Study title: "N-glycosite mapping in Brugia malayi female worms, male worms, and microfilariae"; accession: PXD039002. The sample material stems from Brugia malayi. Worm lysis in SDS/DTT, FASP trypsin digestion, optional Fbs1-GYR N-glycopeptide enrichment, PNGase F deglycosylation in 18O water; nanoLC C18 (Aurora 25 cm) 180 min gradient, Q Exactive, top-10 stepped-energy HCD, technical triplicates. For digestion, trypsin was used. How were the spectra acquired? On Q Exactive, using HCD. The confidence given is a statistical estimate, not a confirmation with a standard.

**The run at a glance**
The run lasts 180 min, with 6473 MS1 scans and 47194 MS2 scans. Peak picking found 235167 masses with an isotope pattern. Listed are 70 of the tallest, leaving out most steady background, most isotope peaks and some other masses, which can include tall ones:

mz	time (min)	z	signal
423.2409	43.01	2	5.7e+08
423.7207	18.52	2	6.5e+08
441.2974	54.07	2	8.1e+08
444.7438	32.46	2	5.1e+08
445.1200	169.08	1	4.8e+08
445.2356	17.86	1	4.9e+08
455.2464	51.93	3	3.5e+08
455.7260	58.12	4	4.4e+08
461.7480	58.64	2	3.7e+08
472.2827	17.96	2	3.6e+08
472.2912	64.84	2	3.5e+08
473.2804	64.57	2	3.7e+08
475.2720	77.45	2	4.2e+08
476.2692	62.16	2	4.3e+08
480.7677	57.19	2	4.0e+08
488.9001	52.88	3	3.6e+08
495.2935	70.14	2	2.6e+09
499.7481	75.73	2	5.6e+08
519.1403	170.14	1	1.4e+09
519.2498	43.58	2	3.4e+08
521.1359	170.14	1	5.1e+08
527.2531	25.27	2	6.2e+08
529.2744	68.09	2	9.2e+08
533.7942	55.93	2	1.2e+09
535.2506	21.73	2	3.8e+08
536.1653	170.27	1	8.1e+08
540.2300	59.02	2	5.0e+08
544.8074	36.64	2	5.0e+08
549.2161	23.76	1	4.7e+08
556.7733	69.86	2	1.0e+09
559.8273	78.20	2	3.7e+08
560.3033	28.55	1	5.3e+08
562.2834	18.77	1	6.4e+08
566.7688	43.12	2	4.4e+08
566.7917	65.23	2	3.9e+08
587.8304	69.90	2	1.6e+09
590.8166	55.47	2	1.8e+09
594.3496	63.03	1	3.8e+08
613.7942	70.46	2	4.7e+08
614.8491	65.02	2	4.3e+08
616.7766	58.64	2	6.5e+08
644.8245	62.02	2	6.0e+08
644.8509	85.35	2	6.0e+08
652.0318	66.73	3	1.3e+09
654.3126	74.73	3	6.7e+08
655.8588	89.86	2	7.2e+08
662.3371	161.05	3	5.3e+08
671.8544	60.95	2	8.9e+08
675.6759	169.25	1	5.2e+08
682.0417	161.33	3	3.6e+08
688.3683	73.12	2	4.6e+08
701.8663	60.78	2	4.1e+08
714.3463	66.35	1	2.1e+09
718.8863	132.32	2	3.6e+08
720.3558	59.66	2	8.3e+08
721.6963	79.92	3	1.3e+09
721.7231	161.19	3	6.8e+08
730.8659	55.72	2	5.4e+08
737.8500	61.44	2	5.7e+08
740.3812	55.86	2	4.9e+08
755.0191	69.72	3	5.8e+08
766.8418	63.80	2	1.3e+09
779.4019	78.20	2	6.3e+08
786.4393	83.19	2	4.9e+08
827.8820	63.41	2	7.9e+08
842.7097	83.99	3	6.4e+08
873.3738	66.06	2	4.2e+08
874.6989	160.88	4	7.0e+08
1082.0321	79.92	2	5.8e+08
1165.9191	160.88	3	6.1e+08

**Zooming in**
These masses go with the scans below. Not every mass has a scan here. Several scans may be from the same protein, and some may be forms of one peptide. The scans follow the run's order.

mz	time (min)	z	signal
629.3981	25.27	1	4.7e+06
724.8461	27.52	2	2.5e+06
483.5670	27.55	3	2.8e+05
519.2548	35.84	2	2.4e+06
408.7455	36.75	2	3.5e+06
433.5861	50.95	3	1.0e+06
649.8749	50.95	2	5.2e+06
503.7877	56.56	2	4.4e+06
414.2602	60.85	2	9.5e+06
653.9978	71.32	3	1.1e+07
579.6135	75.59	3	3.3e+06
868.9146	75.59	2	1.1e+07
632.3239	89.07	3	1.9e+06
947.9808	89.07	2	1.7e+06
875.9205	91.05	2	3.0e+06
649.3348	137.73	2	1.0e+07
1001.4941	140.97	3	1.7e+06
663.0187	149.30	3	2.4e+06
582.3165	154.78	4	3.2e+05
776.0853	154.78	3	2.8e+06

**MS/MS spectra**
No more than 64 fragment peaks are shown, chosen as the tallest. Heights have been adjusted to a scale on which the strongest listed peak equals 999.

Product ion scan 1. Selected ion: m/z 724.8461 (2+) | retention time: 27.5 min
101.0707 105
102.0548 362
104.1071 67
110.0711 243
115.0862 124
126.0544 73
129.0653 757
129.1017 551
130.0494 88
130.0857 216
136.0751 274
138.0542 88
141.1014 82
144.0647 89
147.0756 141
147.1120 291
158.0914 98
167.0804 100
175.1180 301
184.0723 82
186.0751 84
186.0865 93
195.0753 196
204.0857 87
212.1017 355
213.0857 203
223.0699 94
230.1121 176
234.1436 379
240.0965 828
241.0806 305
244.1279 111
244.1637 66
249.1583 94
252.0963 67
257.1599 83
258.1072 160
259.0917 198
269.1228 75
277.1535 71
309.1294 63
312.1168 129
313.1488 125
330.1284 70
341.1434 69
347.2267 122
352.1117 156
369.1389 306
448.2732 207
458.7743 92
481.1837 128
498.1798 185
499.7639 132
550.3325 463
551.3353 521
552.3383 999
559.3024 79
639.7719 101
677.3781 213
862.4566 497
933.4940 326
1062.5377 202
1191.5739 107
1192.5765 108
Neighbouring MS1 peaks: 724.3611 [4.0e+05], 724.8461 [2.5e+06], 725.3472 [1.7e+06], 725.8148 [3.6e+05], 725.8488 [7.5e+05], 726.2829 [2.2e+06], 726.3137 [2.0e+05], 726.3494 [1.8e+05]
Peak assignments: y1 (147.1120), y2 (234.1436), y3 (347.2267), y4 (448.2732), y6 (677.3781), y8 (862.4566), y9 (933.4940), y10 (1062.5377), y11 (1191.5739), b2 (258.1072), y1-H2O (129.1017), y1-NH3 (130.0857), y5-NH3 (559.3024), b2-H2O (240.0965), b2-NH3 (241.0806), b3-H2O (369.1389), b4-H2O (498.1798), a1 (102.0548), a2 (230.1121), internal-EEA-H2O (312.1168), internal-EEA (330.1284), immonium Q (101.0707), y11 13C (1192.5765)
Candidates, best first:
* EQEEAGQTQTLSK - 99%
Source protein: Bm6165 (bma-sftb-2, A0A0J9XZD8)

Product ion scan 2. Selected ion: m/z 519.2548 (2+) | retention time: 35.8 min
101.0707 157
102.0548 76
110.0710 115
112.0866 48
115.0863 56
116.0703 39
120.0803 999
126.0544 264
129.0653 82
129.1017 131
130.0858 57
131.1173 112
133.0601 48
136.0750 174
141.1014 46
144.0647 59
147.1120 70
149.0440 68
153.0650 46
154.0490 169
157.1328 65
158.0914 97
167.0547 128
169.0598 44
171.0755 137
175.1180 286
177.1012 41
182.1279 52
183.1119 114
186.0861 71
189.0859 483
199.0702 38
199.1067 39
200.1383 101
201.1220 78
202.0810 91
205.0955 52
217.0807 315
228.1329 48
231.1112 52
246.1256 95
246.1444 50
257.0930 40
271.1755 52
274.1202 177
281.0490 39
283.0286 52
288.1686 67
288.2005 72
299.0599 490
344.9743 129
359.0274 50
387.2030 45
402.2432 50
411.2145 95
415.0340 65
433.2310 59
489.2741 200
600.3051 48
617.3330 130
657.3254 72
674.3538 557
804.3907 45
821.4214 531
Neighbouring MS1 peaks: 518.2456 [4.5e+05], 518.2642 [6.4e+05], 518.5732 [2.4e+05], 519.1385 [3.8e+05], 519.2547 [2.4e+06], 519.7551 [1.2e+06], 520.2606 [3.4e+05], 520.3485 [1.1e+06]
Peak assignments: y1 (175.1180), y2 (288.2005), y3 (402.2432), y4 (489.2741), y5 (617.3330), y6 (674.3538), y7 (821.4214), y7++ (411.2145), b2 (217.0807), y1-NH3 (158.0914), y2-NH3 (271.1755), y5-NH3 (600.3051), y6-NH3 (657.3254), y7-NH3 (804.3907), b2-H2O (199.0702), a2 (189.0859), internal-FG-CO (177.1012), internal-GQ (186.0861), internal-NI-CO (200.1383), internal-SN (202.0810), internal-FG (205.0955), internal-NI (228.1329), immonium Q (101.0707), immonium E (102.0548), immonium R-NH3 (112.0866), immonium F (120.0803)
Candidates, best first:
* SEFGQSNIR - 99%
Source protein: Twinfilin (bma-twf-2, A0A0K0JCE5)

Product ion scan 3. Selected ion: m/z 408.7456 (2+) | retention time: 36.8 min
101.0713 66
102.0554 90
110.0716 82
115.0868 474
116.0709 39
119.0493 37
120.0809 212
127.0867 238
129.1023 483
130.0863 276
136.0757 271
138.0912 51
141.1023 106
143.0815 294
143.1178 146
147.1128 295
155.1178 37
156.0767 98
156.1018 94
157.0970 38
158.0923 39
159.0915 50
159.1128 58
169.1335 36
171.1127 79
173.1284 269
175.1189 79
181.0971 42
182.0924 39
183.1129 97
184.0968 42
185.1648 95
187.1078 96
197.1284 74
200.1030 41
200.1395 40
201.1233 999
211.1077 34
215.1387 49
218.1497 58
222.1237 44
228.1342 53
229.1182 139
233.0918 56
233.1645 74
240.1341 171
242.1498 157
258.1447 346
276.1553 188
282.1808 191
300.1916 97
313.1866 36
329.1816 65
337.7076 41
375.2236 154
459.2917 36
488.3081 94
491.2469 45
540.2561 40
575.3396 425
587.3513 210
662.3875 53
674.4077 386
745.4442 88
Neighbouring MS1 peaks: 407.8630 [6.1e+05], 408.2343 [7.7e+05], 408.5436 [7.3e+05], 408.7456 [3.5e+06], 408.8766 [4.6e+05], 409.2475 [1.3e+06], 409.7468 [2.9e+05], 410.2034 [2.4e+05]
Peak assignments: y1 (147.1128), y2 (276.1553), y3 (375.2236), y4 (488.3081), y5 (575.3396), y6 (674.4077), y6++ (337.7076), y7 (745.4442), b2 (143.0815), b3 (242.1498), b4 (329.1816), y1-H2O (129.1023), y1-NH3 (130.0863), y2-H2O (258.1447), a2 (115.0868), internal-VSL-H2O (282.1808), internal-VSL (300.1916), immonium E (102.0554)
Candidates, best first:
* AAVSLVEK - 99%
Source protein: Adenine phosphoribosyltransferase (Bm13892, A0A0K0IZE9)

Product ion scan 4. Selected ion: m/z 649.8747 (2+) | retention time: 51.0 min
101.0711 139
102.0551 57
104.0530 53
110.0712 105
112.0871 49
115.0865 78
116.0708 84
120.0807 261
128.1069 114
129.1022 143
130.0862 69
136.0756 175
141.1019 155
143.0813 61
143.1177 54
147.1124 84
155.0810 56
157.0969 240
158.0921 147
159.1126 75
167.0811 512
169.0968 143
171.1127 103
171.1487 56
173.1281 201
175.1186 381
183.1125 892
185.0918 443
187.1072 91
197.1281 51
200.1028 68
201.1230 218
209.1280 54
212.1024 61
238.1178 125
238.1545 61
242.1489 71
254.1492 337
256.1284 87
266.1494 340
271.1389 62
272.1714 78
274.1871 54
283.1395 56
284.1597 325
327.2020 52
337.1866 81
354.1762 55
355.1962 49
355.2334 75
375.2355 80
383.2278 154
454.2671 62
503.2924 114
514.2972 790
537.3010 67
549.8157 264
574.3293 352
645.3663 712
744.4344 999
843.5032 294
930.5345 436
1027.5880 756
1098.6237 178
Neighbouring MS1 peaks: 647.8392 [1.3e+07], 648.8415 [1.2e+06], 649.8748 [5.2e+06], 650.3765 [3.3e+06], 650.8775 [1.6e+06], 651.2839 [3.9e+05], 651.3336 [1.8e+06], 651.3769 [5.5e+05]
Peak assignments: y1 (175.1186), y2 (274.1871), y3 (375.2355), y4 (503.2924), y5 (574.3293), y6 (645.3663), y7 (744.4344), y8 (843.5032), y9 (930.5345), y10 (1027.5880), y10++ (514.2972), y11 (1098.6237), y11++ (549.8157), b2 (201.1230), y1-NH3 (158.0921), b2-H2O (183.1125), b3-H2O (254.1492), b6-H2O (537.3010), a2 (173.1281), internal-AA-CO (115.0865), internal-AP-CO (141.1019), internal-AA (143.0813), internal-VA-CO (143.1177), internal-PS-CO (157.0969), internal-SV-CO (159.1126), internal-PS-H2O (167.0811), internal-AP (169.0968), internal-VA (171.1127), internal-PS (185.0918), internal-SV (187.1072), internal-AQ (200.1028), internal-APS-H2O (238.1178), internal-VAA (242.1489), internal-APS (256.1284), internal-PSV-H2O (266.1494), internal-AAQ (271.1389), internal-PSV (284.1597), internal-APSV (355.1962), internal-PSVV (383.2278), internal-PSVVA (454.2671), immonium Q (101.0711), immonium R-NH3 (112.0871)
Candidates, best first:
* VTAPSVVAAQTVR - 99%
Source protein: Twinfilin (bma-twf-2, A0A0K0JCE5)

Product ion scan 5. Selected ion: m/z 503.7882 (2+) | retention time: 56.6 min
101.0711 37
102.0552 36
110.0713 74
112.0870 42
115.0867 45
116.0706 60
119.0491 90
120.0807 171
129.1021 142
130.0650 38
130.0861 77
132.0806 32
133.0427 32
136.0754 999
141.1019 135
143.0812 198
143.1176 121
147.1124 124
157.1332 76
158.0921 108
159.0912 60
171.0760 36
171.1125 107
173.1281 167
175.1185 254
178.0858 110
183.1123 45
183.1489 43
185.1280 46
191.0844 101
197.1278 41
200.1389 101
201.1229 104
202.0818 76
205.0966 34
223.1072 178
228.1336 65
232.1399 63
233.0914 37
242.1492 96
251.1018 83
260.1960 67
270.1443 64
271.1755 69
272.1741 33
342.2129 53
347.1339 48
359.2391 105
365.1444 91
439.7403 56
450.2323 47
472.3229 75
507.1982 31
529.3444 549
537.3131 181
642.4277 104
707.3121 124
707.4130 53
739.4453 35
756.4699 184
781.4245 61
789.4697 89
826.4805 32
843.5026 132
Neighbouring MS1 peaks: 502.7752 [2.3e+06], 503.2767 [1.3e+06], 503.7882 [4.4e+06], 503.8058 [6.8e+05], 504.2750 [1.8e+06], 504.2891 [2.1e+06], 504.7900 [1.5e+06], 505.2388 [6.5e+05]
Peak assignments: y1 (175.1185), y3 (359.2391), y4 (472.3229), y5 (529.3444), y6 (642.4277), y7 (756.4699), y8 (843.5026), b2 (251.1018), b3 (365.1444), y1-NH3 (158.0921), y2-NH3 (271.1755), y3-NH3 (342.2129), y7-NH3 (739.4453), y8-NH3 (826.4805), b2-H2O (233.0914), b3-H2O (347.1339), a2 (223.1072), internal-IG-CO (143.1176), internal-IA-CO (157.1332), internal-IG (171.1125), internal-IA (185.1280), internal-NI-CO (200.1389), internal-SN (202.0818), internal-NI (228.1336), internal-GIA (242.1492), immonium R-NH3 (112.0870), immonium Y (136.0754)
Candidates, best first:
* YSNIGIALR - 99%
Source protein: V-type proton ATPase subunit S1/VOA1 transmembrane domain-containing protein (A0A7I4KPX4)

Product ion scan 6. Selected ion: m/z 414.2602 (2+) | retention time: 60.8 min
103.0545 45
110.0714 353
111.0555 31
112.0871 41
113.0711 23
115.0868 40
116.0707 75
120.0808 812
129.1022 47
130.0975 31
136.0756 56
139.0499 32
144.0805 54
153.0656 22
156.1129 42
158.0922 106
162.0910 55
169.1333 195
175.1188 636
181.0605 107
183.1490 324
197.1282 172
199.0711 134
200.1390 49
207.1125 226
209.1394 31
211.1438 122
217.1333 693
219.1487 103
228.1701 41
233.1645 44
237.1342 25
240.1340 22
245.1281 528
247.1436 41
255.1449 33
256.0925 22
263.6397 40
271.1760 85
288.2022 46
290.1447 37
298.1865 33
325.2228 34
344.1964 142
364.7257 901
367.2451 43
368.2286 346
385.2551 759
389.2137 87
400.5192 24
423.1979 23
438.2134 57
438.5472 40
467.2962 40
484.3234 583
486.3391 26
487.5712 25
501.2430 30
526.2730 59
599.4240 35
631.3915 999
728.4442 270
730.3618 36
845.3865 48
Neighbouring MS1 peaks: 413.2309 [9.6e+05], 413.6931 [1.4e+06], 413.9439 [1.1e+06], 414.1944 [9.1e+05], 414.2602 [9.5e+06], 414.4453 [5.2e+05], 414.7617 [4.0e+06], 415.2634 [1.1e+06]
Peak assignments: y1 (175.1188), y2 (288.2022), y3 (385.2551), y4 (484.3234), y5 (631.3915), y6 (728.4442), y6++ (364.7257), b2 (197.1282), b3 (344.1964), y1-NH3 (158.0922), y2-NH3 (271.1760), y3-H2O (367.2451), y3-NH3 (368.2286), y4-NH3 (467.2962), a2 (169.1333), internal-PI-CO (183.1490), internal-PI (211.1438), internal-PF-CO (217.1333), internal-FV-CO (219.1487), internal-PF (245.1281), internal-FV (247.1436), immonium R-NH3 (112.0871), immonium F (120.0808)
Candidates, best first:
* VPFVPIR - 99%
Source protein: Adenine phosphoribosyltransferase (Bm13892, A0A0K0IZE9)

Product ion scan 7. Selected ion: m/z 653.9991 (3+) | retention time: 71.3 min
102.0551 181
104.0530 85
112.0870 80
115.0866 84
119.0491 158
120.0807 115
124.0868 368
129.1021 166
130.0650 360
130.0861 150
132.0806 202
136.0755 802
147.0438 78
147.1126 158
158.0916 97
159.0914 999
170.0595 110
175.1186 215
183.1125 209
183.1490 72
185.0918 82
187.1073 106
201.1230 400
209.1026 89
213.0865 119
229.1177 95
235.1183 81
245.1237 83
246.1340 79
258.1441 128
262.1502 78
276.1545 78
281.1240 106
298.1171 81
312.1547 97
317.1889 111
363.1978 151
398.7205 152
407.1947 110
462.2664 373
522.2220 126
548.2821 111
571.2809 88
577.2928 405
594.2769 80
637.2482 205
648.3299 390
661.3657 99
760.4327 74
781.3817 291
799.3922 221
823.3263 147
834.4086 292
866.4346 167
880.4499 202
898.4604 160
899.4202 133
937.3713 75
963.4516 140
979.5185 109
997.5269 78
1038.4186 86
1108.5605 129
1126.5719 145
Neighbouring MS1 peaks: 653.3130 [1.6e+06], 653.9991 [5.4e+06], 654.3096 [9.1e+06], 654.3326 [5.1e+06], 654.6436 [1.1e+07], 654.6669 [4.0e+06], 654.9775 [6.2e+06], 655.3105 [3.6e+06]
Peak assignments: y1 (175.1186), y2 (262.1502), y3 (363.1978), y4 (462.2664), y5 (577.2928), y6 (648.3299), y7 (834.4086), y8 (963.4516), y15++ (866.4346), b2 (229.1177), b7 (799.3922), b8 (898.4604), b9 (997.5269), b10 (1126.5719), y1-NH3 (158.0916), y2-NH3 (245.1237), b3-H2O (312.1547), b7-H2O (781.3817), b8-H2O (880.4499), b9-H2O (979.5185), b10-H2O (1108.5605), a1 (102.0551), a2 (201.1230), internal-PD-CO (185.0918), internal-PD (213.0865), immonium R-NH3 (112.0870), immonium W (159.0914)
Candidates, best first:
* EVTTRPDVVEWADVTSR - 99%
Source protein: Bm6165 (bma-sftb-2, A0A0J9XZD8)

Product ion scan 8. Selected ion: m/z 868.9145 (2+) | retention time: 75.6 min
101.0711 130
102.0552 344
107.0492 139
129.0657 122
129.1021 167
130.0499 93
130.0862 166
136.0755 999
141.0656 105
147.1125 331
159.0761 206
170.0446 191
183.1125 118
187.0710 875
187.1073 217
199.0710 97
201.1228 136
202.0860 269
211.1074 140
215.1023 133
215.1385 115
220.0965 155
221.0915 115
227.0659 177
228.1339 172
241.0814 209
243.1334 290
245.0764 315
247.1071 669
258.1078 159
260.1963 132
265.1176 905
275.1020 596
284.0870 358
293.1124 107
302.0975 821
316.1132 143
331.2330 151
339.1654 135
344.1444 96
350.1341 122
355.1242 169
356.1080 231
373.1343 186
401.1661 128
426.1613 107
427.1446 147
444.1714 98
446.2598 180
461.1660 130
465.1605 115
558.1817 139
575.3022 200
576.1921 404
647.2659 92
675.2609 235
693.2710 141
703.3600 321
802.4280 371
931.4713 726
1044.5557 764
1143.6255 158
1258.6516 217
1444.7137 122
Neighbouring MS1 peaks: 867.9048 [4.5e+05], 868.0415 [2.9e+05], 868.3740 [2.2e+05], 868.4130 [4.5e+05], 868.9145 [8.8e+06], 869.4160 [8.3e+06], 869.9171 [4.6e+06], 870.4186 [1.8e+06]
Peak assignments: y1 (147.1125), y2 (260.1963), y3 (331.2330), y4 (446.2598), y5 (575.3022), y6 (703.3600), y7 (802.4280), y8 (931.4713), y9 (1044.5557), y10 (1143.6255), y11 (1258.6516), y13 (1444.7137), b2 (293.1124), b3 (350.1341), b6 (693.2710), y1-H2O (129.1021), y1-NH3 (130.0862), b2-H2O (275.1020), b4-H2O (461.1660), b5-H2O (576.1921), b6-H2O (675.2609), a1 (102.0552), a2 (265.1176), internal-GE-CO (159.0761), internal-GE (187.0710), internal-DV-CO (187.1073), internal-DV (215.1023), internal-IE-CO (215.1385), internal-YG (221.0915), internal-ED-H2O (227.0659), internal-VQ (228.1339), internal-IE (243.1334), internal-ED (245.0764), internal-QE (258.1078), internal-GED-H2O (284.0870), internal-GED (302.0975), internal-EDA (316.1132), internal-EDV (344.1444), internal-QED-H2O (355.1242), internal-QED (373.1343), internal-GEDV (401.1661), internal-QEDA (444.1714), internal-YGED (465.1605), immonium Q (101.0711), immonium Y (136.0755)
Candidates, best first:
* EYGEDVIEVQEDAIK - 99%
Source protein: Adenine phosphoribosyltransferase (Bm13892, A0A0K0IZE9)

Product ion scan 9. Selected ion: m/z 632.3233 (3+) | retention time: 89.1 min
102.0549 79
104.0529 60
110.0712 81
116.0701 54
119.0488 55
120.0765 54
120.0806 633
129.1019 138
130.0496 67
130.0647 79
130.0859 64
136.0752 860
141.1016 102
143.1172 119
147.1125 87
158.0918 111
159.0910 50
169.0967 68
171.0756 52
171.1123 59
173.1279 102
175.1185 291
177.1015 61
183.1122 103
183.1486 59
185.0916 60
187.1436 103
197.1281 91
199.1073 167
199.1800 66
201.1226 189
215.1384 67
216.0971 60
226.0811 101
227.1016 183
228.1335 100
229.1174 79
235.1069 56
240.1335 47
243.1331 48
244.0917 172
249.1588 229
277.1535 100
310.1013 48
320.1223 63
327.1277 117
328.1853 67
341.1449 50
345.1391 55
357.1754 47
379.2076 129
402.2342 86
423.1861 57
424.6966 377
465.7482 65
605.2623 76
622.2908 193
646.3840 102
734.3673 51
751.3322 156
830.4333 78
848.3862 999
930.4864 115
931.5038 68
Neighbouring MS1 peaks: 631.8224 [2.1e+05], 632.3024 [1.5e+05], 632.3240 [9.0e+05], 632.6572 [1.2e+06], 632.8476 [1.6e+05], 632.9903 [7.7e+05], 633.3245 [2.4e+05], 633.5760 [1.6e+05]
Peak assignments: y1 (175.1185), y3 (379.2076), y5 (622.2908), y6 (751.3322), y7 (848.3862), y7++ (424.6966), b2 (277.1535), b6 (734.3673), y1-NH3 (158.0918), y5-NH3 (605.2623), b7-NH3 (830.4333), b8-H2O (930.4864), a2 (249.1588), internal-TV-CO (173.1279), internal-TV-H2O (183.1122), internal-TL-CO (187.1436), internal-VP (197.1281), internal-PE-CO (199.1073), internal-TV (201.1226), internal-TL (215.1384), internal-NE-CO (216.0971), internal-NE-H2O (226.0811), internal-PE (227.1016), internal-LN (228.1335), internal-NE (244.0917), internal-NET-H2O (327.1277), internal-PEN (341.1449), internal-NET (345.1391), internal-LNE (357.1754), immonium E (102.0549), immonium F (120.0806), immonium Y (136.0752)
Candidates, best first:
* YLNETLITVPENEGFR - 90%
Source protein: Bm7898 (Bm7898, A0A0H5SD62)

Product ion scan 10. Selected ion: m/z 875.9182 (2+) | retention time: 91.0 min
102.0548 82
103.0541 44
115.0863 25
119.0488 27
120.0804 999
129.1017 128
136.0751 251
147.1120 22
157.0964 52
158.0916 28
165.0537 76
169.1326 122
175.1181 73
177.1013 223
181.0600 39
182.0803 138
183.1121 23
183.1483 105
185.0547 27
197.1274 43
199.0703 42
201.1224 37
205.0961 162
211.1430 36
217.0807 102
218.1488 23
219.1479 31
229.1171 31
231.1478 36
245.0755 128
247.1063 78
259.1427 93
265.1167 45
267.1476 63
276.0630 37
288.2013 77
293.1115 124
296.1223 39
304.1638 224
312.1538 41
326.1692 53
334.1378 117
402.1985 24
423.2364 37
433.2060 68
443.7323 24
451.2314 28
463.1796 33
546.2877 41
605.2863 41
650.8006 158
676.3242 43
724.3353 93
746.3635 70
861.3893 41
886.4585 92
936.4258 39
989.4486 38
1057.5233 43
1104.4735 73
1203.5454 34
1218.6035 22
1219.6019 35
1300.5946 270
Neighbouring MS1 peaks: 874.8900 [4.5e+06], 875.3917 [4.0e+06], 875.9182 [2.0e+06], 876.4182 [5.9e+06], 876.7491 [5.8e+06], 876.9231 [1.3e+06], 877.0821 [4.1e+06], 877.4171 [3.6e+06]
Peak assignments: y1 (175.1181), y2 (288.2013), y4 (546.2877), y6 (746.3635), y7 (861.3893), y8 (989.4486), y9 (1104.4735), y10 (1203.5454), y11 (1300.5946), y11++ (650.8006), y12++ (724.3353), b2 (157.0964), b3 (304.1638), b4 (451.2314), y1-NH3 (158.0916), a2 (129.1017), a4 (423.2364), internal-PV-CO (169.1326), internal-PV (197.1274), internal-PVD (312.1538), immonium E (102.0548), immonium F (120.0804)
Candidates, best first:
* GVFFPVDQDAEEELR - 99%
Source protein: Twinfilin (bma-twf-2, A0A0K0JCE5)

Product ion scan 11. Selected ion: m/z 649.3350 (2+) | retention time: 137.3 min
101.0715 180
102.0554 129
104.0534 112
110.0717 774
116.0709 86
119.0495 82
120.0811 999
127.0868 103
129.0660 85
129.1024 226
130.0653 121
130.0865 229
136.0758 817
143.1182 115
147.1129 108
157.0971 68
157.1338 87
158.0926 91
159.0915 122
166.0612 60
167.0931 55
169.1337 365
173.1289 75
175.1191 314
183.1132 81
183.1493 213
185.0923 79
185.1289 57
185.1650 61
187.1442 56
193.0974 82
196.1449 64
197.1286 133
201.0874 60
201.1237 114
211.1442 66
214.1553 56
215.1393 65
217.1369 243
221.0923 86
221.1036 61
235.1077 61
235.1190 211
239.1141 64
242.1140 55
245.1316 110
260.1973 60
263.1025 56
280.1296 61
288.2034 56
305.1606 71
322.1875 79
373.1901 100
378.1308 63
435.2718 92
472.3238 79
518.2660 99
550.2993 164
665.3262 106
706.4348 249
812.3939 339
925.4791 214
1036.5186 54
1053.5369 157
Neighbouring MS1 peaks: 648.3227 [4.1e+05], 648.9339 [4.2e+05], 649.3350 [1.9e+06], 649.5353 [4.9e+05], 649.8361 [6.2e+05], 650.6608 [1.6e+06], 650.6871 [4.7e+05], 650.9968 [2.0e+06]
Peak assignments: y1 (175.1191), y2 (322.1875), y3 (435.2718), y4 (550.2993), y5 (665.3262), y6 (812.3939), y7 (925.4791), y8 (1053.5369), b2 (245.1316), b3 (373.1901), y1-NH3 (158.0926), y2-NH3 (305.1606), y8-NH3 (1036.5186), y8-H2O++ (518.2660), a2 (217.1369), internal-FDD (378.1308), immonium Q (101.0715), immonium M (104.0534), immonium F (120.0811)
Candidates, best first:
* IMQIFDDIFR - 99%
Source protein: Bm7898 (Bm7898, A0A0H5SD62)

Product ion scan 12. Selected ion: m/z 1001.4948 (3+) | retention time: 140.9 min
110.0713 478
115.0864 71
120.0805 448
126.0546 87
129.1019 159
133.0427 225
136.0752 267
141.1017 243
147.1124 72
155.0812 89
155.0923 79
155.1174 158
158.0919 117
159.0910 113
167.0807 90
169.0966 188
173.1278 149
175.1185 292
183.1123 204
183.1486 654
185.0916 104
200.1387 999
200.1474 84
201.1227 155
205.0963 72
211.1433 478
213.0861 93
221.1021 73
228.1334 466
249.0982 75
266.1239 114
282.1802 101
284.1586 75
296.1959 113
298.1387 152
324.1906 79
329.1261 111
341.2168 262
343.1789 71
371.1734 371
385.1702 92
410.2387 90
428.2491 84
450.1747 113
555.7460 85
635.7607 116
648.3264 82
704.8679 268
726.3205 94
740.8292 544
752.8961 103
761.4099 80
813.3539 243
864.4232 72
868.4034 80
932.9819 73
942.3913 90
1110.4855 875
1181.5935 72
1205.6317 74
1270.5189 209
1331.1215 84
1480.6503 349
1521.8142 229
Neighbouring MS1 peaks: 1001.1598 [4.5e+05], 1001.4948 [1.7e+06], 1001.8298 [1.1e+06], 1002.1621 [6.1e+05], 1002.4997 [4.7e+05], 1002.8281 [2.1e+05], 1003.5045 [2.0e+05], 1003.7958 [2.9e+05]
Peak assignments: no assignments
Candidates, best first: no peptide assigned

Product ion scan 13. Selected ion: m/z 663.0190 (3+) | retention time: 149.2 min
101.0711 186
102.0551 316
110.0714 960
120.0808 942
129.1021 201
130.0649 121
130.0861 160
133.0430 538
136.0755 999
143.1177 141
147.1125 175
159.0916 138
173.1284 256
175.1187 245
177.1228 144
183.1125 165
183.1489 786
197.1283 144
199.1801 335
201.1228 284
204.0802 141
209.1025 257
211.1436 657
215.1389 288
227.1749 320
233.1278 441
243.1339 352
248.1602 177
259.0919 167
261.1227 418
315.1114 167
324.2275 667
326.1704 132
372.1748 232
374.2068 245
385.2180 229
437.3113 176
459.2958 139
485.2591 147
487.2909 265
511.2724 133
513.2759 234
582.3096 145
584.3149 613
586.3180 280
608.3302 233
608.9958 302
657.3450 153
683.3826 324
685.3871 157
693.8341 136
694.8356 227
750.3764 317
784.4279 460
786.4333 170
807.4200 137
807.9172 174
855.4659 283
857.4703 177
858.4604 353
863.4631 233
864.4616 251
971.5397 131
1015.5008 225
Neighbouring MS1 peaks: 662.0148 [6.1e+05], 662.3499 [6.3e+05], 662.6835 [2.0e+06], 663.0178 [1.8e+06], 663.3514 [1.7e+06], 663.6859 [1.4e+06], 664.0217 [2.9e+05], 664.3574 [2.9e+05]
Peak assignments: y1 (175.1187), y4 (511.2724), y5 (582.3096), b2 (261.1227), b3 (374.2068), b4 (487.2909), b7 (858.4604), b8 (971.5397), a2 (233.1278), a4 (459.2958), internal-PLL (324.2275), internal-LEE (372.1748), internal-PLLL (437.3113), internal-LLEE (485.2591), immonium Q (101.0711), immonium E (102.0551), immonium H (110.0714), immonium C(cam) (133.0430), immonium Y (136.0755)
Candidates, best first:
* YPLLLEELC[+57.0215]ATVAQHAR at M+3 - 80%
Source protein: Adenine phosphoribosyltransferase (Bm13892, A0A0K0IZE9), if the peptide is right

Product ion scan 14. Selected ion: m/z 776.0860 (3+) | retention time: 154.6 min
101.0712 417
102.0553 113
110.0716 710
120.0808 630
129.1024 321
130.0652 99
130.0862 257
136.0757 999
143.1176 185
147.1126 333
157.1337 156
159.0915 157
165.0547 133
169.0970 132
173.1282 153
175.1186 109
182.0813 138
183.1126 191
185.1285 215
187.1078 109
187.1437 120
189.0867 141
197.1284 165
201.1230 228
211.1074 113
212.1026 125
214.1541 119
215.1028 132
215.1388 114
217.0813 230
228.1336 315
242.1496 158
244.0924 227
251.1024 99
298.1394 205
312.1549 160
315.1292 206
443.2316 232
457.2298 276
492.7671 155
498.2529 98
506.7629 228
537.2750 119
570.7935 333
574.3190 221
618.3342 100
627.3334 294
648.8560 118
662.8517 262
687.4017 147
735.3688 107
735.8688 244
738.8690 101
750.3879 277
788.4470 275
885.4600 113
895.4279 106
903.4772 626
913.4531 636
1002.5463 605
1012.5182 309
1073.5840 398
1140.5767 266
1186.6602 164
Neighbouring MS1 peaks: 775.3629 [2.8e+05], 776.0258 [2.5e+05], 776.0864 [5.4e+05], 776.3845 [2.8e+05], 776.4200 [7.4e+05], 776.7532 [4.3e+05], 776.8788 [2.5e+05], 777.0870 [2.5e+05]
Peak assignments: y1 (147.1126), y5 (574.3190), y6 (687.4017), y7 (788.4470), y8 (903.4772), y9 (1002.5463), y10 (1073.5840), y11 (1186.6602), b2 (185.1285), b5 (537.2750), b7 (750.3879), b8 (913.4531), b8++ (457.2298), b9 (1012.5182), b9++ (506.7629), b10 (1140.5767), b10++ (570.7935), b11++ (627.3334), b12++ (662.8517), y1-H2O (129.1024), y1-NH3 (130.0862), y8-H2O (885.4600), y8-H2O++ (443.2316), y9-H2O++ (492.7671), y12-H2O++ (648.8560), b6-H2O (618.3342), b9-NH3++ (498.2529), a2 (157.1337), internal-TV-CO (173.1282), internal-TV-H2O (183.1126), internal-VD-CO (187.1078), internal-TL-CO (187.1437), internal-DT-CO (189.0867), internal-TL-H2O (197.1284), internal-TV (201.1230), internal-QL-CO (214.1541), internal-VD (215.1028), internal-TL (215.1388), internal-DT (217.0813), internal-VQ (228.1336), internal-QL (242.1496), internal-NE (244.0924), internal-NEA (315.1292), immonium Q (101.0712), immonium E (102.0553), immonium H (110.0716), immonium Y (136.0757)
Candidates, best first:
* LANHTVNYVQLAVDTLNEAIK - 99%
Source protein: Twinfilin (bma-twf-2, A0A0K0JCE5)

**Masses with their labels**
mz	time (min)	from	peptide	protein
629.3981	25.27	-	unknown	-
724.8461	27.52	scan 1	EQEEAGQTQTLSK	bma-sftb-2
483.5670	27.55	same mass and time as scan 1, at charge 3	EQEEAGQTQTLSK	bma-sftb-2
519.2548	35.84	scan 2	SEFGQSNIR	bma-twf-2
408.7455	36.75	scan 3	AAVSLVEK	Adenine phosphoribosyltransferase (A0A0K0IZE9)
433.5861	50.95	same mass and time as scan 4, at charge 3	VTAPSVVAAQTVR	bma-twf-2
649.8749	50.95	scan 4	VTAPSVVAAQTVR	bma-twf-2
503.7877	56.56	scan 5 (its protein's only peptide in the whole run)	YSNIGIALR	V-type proton ATPase subunit S1/VOA1 transmembrane domain-containing protein (A0A7I4KPX4) (rests on one peptide)
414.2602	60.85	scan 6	VPFVPIR	Adenine phosphoribosyltransferase (A0A0K0IZE9)
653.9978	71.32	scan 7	EVTTRPDVVEWADVTSR	bma-sftb-2
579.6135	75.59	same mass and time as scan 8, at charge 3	EYGEDVIEVQEDAIK	Adenine phosphoribosyltransferase (A0A0K0IZE9)
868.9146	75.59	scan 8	EYGEDVIEVQEDAIK	Adenine phosphoribosyltransferase (A0A0K0IZE9)
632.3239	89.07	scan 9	YLNETLITVPENEGFR	Bm7898 (A0A0H5SD62)
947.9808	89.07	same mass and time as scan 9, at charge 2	YLNETLITVPENEGFR	Bm7898 (A0A0H5SD62)
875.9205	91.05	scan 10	GVFFPVDQDAEEELR	bma-twf-2
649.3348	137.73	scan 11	IMQIFDDIFR	Bm7898 (A0A0H5SD62)
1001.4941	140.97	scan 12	unknown	-
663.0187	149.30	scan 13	YPLLLEELC[+57.0215]ATVAQHAR at M+3 (uncertain)	Adenine phosphoribosyltransferase (A0A0K0IZE9), if the peptide is right
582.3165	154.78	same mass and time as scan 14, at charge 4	LANHTVNYVQLAVDTLNEAIK	bma-twf-2
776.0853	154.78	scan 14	LANHTVNYVQLAVDTLNEAIK	bma-twf-2

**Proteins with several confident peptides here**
- Scans 1 and 7: 2 peptides of Bm6165 (bma-sftb-2, A0A0J9XZD8). These scans cover residues 147-159 and 175-191 of its 612 residues.
- Scans 2, 4, 10 and 14: 4 peptides of Twinfilin (bma-twf-2, A0A0K0JCE5). These scans cover residues 106-114, 159-186 and 188-208 of its 338 residues.
- Scans 3, 6 and 8: 3 peptides of Adenine phosphoribosyltransferase (Bm13892, A0A0K0IZE9). These scans cover residues 126-132, 149-163 and 183-190 of its 227 residues. Scan 13 may belong here too.
- Scans 9 and 11: 2 peptides of Bm7898 (Bm7898, A0A0H5SD62). These scans cover residues 401-416 and 633-642 of its 718 residues.